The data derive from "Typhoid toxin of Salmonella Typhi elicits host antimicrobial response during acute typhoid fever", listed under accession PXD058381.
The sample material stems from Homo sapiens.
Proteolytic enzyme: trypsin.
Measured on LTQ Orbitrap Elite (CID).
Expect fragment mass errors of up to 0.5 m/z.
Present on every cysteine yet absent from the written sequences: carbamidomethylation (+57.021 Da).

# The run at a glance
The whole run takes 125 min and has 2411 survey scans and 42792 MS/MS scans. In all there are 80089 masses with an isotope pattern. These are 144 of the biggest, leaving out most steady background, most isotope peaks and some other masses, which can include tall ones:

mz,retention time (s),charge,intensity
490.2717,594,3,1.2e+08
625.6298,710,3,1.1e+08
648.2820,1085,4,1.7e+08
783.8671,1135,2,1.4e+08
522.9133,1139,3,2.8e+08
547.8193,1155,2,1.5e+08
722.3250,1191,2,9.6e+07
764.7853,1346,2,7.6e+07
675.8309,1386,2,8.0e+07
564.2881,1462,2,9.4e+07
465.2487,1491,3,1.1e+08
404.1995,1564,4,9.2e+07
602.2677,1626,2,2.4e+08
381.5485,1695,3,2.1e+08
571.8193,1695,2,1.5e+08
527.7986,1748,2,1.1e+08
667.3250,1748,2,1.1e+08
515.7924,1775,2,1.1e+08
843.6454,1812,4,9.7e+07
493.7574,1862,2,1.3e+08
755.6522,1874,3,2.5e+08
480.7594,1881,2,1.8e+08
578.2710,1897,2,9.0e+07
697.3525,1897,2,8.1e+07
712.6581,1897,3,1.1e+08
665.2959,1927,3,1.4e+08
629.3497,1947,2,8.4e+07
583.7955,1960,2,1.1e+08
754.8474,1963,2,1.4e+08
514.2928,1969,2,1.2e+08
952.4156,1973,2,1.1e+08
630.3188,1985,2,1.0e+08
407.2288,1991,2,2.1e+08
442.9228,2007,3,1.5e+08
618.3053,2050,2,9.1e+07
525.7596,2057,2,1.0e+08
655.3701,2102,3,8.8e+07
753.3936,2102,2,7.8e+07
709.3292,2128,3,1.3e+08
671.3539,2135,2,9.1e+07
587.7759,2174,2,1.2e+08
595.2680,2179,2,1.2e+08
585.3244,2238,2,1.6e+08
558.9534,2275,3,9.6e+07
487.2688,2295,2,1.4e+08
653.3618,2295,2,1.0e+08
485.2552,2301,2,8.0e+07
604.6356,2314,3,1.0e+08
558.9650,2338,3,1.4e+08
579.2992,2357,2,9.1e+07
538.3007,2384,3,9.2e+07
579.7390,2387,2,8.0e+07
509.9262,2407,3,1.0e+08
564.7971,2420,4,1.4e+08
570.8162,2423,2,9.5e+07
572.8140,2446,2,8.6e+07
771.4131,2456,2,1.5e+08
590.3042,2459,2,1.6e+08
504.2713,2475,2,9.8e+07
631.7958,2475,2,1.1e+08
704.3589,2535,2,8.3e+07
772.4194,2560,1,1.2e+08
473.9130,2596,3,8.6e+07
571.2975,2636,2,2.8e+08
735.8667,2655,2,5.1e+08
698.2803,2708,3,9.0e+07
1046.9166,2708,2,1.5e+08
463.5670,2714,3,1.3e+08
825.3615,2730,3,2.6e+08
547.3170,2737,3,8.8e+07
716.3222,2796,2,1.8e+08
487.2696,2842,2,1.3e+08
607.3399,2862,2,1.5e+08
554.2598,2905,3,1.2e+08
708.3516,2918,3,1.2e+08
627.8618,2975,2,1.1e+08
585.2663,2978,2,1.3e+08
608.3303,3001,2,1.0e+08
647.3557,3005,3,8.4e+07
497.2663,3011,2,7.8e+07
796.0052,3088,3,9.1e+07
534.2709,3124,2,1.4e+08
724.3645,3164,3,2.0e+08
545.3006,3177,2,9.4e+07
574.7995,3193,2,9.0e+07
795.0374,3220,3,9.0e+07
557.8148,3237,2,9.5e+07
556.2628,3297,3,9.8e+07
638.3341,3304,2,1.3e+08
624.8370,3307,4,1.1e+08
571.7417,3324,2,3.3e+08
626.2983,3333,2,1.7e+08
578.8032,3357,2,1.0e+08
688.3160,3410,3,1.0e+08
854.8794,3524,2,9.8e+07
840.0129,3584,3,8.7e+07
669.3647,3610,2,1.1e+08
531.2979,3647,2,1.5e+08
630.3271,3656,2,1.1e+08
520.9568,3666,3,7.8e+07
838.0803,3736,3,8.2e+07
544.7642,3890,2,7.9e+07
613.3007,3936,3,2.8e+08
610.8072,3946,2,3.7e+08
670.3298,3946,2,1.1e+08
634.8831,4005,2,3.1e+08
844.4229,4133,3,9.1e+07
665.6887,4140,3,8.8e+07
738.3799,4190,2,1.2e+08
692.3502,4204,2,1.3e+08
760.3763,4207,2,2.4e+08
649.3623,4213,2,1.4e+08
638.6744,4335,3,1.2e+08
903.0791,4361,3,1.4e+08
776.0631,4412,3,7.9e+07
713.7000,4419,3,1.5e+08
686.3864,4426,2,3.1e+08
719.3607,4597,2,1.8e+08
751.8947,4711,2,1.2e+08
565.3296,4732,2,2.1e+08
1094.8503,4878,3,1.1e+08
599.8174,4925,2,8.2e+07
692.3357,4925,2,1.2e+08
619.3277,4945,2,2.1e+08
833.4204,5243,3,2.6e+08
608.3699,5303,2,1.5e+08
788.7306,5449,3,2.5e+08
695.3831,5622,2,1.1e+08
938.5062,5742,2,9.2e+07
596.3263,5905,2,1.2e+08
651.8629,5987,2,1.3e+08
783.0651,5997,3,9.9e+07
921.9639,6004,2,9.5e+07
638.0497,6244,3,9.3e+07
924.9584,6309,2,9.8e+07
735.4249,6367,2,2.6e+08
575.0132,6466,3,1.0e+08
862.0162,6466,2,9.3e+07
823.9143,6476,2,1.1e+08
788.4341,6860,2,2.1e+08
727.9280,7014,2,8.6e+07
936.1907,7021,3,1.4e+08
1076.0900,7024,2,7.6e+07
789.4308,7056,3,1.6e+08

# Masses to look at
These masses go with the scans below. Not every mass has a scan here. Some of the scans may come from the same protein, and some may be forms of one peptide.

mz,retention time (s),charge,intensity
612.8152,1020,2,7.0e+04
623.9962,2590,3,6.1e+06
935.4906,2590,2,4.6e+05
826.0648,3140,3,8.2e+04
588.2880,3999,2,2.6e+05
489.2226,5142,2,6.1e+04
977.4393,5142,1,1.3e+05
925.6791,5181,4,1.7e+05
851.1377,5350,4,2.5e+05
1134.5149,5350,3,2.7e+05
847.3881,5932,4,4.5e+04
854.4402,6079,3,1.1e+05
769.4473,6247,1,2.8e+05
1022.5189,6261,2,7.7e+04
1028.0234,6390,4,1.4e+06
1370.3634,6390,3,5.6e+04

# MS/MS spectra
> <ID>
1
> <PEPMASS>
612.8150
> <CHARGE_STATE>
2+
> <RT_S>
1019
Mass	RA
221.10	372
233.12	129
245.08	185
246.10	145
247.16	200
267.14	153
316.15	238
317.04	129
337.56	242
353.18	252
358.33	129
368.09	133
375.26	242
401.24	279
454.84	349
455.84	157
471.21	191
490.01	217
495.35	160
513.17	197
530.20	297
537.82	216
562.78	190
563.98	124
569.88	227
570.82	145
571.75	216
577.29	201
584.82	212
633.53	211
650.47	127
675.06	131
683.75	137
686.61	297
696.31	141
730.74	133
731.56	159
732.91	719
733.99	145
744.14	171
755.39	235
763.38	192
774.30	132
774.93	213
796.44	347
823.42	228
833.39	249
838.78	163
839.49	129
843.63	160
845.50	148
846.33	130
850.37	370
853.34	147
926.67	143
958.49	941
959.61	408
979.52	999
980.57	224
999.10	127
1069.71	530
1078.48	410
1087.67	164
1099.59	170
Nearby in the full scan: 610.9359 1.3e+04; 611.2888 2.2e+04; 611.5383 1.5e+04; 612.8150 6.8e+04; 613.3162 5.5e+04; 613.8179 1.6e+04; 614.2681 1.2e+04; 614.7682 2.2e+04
Top candidate: (fo)-HTLNQIDEVK, 0.60 or HT(fo)LNQIDEVK, 0.30
Same sequence; the site is what is uncertain.
Protein: Alpha-2-HS-glycoprotein (AHSG, P02765)
Peak annotations under the best match:
mz,ion
246.10,y2+
375.26,y3+
845.50,y7+
958.49,y8+
267.14,b2+
850.37,b7+
979.52,b8+
1078.48,b9+
833.39,b7-NH3+
959.61,y8+ iso1
980.57,b8+ iso1

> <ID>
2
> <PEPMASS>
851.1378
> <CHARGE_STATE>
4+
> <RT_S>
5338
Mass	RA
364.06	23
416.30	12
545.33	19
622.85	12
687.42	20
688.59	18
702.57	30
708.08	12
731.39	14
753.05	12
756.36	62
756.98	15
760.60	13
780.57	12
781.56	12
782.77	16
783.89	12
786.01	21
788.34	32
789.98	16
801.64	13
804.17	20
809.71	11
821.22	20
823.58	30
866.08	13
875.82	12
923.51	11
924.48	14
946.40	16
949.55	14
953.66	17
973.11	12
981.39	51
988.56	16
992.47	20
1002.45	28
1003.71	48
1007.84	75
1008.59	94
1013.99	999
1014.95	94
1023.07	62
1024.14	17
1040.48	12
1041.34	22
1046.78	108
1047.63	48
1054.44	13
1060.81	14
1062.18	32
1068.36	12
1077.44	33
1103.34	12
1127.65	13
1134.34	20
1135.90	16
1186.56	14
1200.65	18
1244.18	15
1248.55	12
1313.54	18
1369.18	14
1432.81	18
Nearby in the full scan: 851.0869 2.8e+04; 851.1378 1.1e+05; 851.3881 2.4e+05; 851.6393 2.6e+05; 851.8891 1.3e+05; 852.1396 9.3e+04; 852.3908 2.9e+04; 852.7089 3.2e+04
Top candidate: TYVPPPFSQDLFTFHADM(ox)CQSQNEELQR, 0.90
Protein: Afamin (AFM, P43652)
Peak annotations:
mz,ion
788.34,y6+
1003.71,y8+
981.39,y24+++
364.06,b3+
821.22,b14++
1046.78,y26+++ or b18-H2O++

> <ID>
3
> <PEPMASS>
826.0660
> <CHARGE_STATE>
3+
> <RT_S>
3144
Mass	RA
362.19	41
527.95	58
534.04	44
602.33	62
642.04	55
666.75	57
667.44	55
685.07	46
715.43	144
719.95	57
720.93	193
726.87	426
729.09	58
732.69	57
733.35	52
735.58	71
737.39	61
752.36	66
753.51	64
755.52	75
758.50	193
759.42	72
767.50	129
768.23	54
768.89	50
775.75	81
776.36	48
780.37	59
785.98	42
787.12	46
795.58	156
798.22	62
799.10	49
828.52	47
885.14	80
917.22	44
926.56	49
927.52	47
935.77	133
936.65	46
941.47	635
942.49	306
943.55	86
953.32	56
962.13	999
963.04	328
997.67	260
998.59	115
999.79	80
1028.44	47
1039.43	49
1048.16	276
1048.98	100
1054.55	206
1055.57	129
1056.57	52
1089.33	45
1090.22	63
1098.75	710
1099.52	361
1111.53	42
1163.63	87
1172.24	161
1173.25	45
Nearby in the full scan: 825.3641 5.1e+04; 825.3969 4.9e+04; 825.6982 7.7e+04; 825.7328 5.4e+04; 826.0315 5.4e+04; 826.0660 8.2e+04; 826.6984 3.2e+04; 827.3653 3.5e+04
Top candidate: CMADKTLPECSKLPNN(deam)VLQEK, 0.20 or CMADKTLPECSKLPNNVLQEK at M+1, 0.20 or CMADKTLPECSKLPN(deam)NVLQEK, 0.15 or CMADKTLPECSKLPNNVLQ(deam)EK, 0.05
Either deamidation, or the instrument picked a heavier isotope.
Protein: Afamin (AFM, P43652), if the peptide is right
Peak annotations under the best match:
mz,ion
780.37,y13++
935.77,y16++

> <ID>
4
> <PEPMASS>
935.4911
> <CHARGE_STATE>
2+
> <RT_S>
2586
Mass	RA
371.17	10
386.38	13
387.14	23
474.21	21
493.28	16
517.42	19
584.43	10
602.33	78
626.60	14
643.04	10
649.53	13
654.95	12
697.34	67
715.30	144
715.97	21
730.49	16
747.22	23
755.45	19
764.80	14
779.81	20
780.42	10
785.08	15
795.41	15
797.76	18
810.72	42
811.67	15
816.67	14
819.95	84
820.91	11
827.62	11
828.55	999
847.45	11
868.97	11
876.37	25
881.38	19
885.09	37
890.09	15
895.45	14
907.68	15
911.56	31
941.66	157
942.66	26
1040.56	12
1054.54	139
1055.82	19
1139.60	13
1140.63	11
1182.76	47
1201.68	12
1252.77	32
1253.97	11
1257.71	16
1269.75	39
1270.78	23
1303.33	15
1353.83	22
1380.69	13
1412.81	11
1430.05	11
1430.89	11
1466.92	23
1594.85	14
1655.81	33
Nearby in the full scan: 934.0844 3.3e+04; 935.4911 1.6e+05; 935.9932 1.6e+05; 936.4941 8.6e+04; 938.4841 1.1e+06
Top candidate: TLPECSKLPNNVLQEK, 0.99
Protein: Afamin (AFM, P43652)
Peak annotations:
mz,ion
941.66,y8+
1054.54,y9+
1182.76,y10+
1269.75,y11+
715.30,y12++
1655.81,y14+
828.55,y14++
885.09,y15++
1353.83,b12+
1466.92,b13+
387.14,y3-NH3+
1252.77,y11-NH3+
911.56,b8-H2O+
942.66,y8+ iso1
1253.97,y11-NH3+ iso1
1270.78,y11+ iso1

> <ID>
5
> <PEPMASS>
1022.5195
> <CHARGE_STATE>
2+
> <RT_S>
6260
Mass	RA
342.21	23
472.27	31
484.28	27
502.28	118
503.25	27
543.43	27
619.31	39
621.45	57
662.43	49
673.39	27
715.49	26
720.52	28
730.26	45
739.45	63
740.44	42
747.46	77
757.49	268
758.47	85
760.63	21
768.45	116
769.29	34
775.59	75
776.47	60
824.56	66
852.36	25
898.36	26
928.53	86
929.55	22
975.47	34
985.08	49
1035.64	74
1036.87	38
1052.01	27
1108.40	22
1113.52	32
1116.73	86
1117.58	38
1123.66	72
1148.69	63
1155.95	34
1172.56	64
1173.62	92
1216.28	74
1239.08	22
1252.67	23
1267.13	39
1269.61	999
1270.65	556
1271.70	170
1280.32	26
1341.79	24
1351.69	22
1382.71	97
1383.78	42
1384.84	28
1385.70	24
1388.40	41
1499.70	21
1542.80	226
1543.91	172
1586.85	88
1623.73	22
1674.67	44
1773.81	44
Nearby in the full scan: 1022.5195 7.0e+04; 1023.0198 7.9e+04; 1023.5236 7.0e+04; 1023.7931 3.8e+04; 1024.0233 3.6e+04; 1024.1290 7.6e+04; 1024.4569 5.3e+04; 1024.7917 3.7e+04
Top candidate: (fo)-KSDVGFLPPFPTLDPEEK, 0.30
Protein: Afamin (AFM, P43652), if the peptide is right
Peak annotations:
mz,ion
502.28,y4+
730.26,y6+
928.53,y8+
1172.56,y10+
1269.61,y11+
1382.71,y12+
1586.85,y14+
662.43,b6+
1116.73,b10+
1542.80,b14+
484.28,y4-H2O+
1252.67,y11-NH3+
342.21,b3-NH3+
757.49,b7-H2O+
747.46,a7+
503.25,y4+ iso1
929.55,y8+ iso1
1117.58,b10+ iso1
1270.65,y11+ iso1
1383.78,y12+ iso1
1543.91,b14+ iso1

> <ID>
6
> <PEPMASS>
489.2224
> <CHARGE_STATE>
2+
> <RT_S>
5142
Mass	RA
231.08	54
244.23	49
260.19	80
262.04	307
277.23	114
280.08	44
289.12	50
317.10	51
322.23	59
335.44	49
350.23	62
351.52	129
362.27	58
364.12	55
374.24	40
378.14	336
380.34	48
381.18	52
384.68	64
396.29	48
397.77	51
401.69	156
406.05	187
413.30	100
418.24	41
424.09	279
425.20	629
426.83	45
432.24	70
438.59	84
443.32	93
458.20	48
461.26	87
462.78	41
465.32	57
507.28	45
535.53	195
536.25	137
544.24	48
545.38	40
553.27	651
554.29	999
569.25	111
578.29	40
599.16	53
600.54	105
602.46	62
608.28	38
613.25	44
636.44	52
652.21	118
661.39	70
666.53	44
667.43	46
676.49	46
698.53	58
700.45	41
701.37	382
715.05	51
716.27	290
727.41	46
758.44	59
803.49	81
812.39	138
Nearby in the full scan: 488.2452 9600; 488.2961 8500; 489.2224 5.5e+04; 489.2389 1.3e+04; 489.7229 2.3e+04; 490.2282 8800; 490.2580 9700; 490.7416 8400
Top candidate: (fo)-FTFEYSR, 0.90
Protein: Afamin (AFM, P43652)
Peak annotations:
mz,ion
262.04,y2+
425.20,y3+
554.29,y4+
701.37,y5+
351.52,y5++
401.69,y6++
277.23,b2+
424.09,b3+
553.27,b4+
716.27,b5+
803.49,b6+
244.23,y2-H2O+
396.29,a3+

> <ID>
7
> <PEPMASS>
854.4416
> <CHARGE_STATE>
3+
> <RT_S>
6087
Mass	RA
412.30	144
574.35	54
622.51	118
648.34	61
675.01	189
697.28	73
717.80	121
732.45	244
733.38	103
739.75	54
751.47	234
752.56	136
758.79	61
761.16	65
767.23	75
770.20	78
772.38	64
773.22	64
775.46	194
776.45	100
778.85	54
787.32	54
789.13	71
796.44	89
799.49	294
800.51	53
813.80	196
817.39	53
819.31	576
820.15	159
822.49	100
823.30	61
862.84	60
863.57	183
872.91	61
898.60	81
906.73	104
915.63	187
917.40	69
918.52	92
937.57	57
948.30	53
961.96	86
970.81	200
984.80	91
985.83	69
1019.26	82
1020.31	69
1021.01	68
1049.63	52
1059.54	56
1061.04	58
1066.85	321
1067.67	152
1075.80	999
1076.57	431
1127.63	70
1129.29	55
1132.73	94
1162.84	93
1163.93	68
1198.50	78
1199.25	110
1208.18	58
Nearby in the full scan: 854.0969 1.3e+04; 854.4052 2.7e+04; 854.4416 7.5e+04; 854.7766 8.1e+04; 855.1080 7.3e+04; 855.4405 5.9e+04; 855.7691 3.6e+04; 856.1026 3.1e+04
Top candidate: AQLVPLPPSTYVEFTVSGTD(-h2o)CVAK, 0.30 or AQLVPLPPSTYVEFTVSGT(-h2o)DCVAK, 0.10
Same sequence; the site is what is uncertain.
Protein: Alpha-2-HS-glycoprotein (AHSG, P02765), if the peptide is right
Peak annotations under the best match:
mz,ion
574.35,y5+
732.45,y7+
819.31,y8+
918.52,y9+
648.34,y12++
970.81,y18++
1075.80,y20++
412.30,b4+
622.51,b6+
822.49,b15++
915.63,b17++
1208.18,b23++
1066.85,y20-H2O++
799.49,b8-NH3+
906.73,b17-H2O++
1199.25,b23-H2O++
733.38,y7+ iso1
800.51,b8-NH3+ iso1
820.15,y8+ iso1

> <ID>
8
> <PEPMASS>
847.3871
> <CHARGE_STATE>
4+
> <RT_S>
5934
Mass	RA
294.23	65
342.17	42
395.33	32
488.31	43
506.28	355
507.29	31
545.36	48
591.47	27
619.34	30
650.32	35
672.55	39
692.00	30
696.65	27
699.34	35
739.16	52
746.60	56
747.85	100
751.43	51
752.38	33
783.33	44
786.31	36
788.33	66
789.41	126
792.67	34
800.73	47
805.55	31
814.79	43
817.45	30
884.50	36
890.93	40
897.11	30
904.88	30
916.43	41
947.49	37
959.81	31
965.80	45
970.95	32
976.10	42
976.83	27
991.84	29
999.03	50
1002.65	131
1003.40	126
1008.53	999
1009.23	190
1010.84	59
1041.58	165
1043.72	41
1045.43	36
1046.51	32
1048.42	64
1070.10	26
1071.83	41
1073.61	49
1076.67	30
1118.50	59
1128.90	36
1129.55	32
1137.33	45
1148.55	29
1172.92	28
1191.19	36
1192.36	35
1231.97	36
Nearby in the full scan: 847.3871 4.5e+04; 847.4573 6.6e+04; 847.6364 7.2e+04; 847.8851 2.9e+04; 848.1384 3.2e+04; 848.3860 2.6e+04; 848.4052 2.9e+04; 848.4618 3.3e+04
Top candidate: TYVPPPFSQDLFTFHADMCQSQNEELQR at M+1, 0.35 or TYVPPPFSQDLFTFHADMCQ(deam)SQNEELQR, 0.20 or TYVPPPFSQ(deam)DLFTFHADMCQSQNEELQR, 0.10
Protein: Afamin (AFM, P43652), if the peptide is right
Peak annotations under the best match:
mz,ion
545.36,y4+
788.33,y6+
916.43,y7+
1003.40,y8+
1008.53,y25+++
1041.58,y26+++
747.85,b13++

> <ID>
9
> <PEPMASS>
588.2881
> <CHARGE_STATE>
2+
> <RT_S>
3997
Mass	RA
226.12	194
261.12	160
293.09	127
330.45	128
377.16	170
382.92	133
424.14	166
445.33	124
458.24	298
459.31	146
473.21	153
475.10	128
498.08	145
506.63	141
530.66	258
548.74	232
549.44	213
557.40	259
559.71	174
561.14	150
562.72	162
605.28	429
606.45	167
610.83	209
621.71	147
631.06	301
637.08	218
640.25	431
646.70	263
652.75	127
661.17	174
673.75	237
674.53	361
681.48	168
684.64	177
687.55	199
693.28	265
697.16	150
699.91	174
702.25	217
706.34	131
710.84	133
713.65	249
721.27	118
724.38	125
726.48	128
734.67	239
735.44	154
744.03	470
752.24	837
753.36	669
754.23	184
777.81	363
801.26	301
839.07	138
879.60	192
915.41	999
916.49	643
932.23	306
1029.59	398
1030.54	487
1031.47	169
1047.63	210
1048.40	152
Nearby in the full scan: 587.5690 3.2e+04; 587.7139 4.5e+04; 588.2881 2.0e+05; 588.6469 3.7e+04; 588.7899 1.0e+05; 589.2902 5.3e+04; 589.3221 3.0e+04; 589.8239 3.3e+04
Top candidate: (fo)-RLCFFYNK, 0.45
Protein: Afamin (AFM, P43652), if the peptide is right
Peak annotations:
mz,ion
261.12,y2+
424.14,y3+
458.24,b3+
605.28,b4+
752.24,b5+
915.41,b6+
1029.59,b7+
724.38,a5+
606.45,b4+ iso1
916.49,b6+ iso1

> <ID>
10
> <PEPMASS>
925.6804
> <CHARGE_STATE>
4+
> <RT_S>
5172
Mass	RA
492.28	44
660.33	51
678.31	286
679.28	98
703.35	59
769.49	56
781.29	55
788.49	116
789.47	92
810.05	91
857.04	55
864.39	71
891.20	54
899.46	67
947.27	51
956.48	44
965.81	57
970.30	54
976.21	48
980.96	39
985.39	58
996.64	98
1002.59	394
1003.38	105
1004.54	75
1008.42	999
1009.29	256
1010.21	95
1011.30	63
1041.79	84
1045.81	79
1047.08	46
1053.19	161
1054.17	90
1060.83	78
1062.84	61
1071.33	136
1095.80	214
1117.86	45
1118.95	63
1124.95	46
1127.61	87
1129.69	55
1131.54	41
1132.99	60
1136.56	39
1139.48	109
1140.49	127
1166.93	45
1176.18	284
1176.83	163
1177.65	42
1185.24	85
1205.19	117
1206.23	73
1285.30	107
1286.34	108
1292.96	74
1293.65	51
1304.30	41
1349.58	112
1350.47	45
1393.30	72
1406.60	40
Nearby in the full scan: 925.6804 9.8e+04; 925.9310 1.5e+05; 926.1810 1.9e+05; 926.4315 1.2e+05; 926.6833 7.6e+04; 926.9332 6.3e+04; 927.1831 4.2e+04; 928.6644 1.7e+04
Top candidate: ADKTYVPPPFSQDLFTFHADMCQSQNEELQR, 0.99
Protein: Afamin (AFM, P43652)
Peak annotations:
mz,ion
788.49,y6+
1131.54,y9+
769.49,y12++
1071.33,y17++
1127.61,y18++
1185.24,y19++
1008.42,y25+++
678.31,b6+
1139.48,b20++
1205.19,b21++
1285.30,b22++
1349.58,b23++
899.46,y7-NH3+
985.39,y8-H2O+
660.33,b6-H2O+
1002.59,y25-H2O+++ or y25-NH3+++
1095.80,y27+++ or b28+++
1176.18,y19-H2O++ or b30+++
679.28,b6+ iso1

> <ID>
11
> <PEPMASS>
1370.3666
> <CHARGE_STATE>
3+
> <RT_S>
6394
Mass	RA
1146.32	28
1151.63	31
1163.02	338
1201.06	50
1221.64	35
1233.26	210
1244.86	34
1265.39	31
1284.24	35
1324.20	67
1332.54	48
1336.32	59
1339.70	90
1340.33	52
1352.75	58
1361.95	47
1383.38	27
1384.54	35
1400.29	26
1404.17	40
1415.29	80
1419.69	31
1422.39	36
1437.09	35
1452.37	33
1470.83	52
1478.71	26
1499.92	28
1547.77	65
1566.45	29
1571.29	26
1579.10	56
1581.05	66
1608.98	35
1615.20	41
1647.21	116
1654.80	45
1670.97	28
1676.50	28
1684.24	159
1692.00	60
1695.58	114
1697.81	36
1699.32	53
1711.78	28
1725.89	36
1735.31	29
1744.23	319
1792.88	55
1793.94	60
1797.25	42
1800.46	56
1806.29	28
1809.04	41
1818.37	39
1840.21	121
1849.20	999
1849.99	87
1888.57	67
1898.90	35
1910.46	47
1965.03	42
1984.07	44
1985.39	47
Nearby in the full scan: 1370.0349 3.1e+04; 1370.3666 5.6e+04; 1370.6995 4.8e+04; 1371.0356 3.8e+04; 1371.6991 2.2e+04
Top candidate: AQLVPLPPSTYVEFTVSGTDCVAKEATEAAKCNLLAEK at M+1, 0.65 or AQLVPLPPSTYVEFTVSGTDCVAKEATEAAKCN(deam)LLAEK, 0.20
Either deamidation, or the instrument picked a heavier isotope.
Protein: Alpha-2-HS-glycoprotein (AHSG, P02765)
Peak annotations under the best match:
mz,ion
1547.77,y14+
1647.21,y30++
1695.58,y31++
1744.23,y32++
1163.02,y32+++
1800.46,y33++
1849.20,y34++
1233.26,y23++ or y34+++
1840.21,y34-H2O++ or y34-NH3++

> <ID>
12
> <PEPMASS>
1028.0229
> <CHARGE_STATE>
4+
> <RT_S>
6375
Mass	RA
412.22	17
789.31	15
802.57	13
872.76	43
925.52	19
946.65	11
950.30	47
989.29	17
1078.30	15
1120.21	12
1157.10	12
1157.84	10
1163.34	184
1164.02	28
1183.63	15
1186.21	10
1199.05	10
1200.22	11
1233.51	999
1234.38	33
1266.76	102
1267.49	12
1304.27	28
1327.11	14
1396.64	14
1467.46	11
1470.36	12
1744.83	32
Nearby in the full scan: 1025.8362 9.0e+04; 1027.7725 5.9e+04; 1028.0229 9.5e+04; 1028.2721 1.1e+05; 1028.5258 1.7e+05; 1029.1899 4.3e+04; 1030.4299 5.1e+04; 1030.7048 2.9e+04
Top candidate: AQLVPLPPSTYVEFTVSGTDCVAKEATEAAKCNLLAEK at M+1, 0.55
Protein: Alpha-2-HS-glycoprotein (AHSG, P02765), if the peptide is right
Peak annotations:
mz,ion
1233.51,y23++
1163.34,y32+++
412.22,b4+
1266.76,b12+

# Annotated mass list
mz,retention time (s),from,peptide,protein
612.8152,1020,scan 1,(fo)-HTLNQIDEVK (site uncertain),AHSG
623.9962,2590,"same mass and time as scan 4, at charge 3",TLPECSKLPNNVLQEK,AFM
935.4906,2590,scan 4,TLPECSKLPNNVLQEK,AFM
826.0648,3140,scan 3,CMADKTLPECSKLPNN(deam)VLQEK (only a guess),"AFM, if the peptide is right"
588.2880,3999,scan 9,(fo)-RLCFFYNK (only a guess),"AFM, if the peptide is right"
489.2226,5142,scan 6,(fo)-FTFEYSR,AFM
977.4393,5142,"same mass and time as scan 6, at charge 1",(fo)-FTFEYSR,AFM
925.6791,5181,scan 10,ADKTYVPPPFSQDLFTFHADMCQSQNEELQR,AFM
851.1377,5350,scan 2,TYVPPPFSQDLFTFHADM(ox)CQSQNEELQR,AFM
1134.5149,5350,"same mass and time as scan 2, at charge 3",TYVPPPFSQDLFTFHADM(ox)CQSQNEELQR,AFM
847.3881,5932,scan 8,TYVPPPFSQDLFTFHADMCQSQNEELQR at M+1 (only a guess),"AFM, if the peptide is right"
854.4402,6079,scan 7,AQLVPLPPSTYVEFTVSGTD(-h2o)CVAK (only a guess),"AHSG, if the peptide is right"
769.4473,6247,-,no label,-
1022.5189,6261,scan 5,(fo)-KSDVGFLPPFPTLDPEEK (only a guess),"AFM, if the peptide is right"
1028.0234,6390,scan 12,AQLVPLPPSTYVEFTVSGTDCVAKEATEAAKCNLLAEK at M+1 (uncertain),"AHSG, if the peptide is right"
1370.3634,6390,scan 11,AQLVPLPPSTYVEFTVSGTDCVAKEATEAAKCNLLAEK at M+1 (uncertain),AHSG

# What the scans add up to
- Scans 1 and 11: 2 peptides of Alpha-2-HS-glycoprotein (AHSG, P02765). These scans cover residues 58-67 and 188-225 of its 367 residues. Scans 7 and 12 may belong here too.
- Scans 2, 4, 6 and 10: 4 peptides of Afamin (AFM, P43652). These scans cover residues 82-97, 354-360 and 515-545 of its 599 residues. Scans 3, 5, 8 and 9 may belong here too.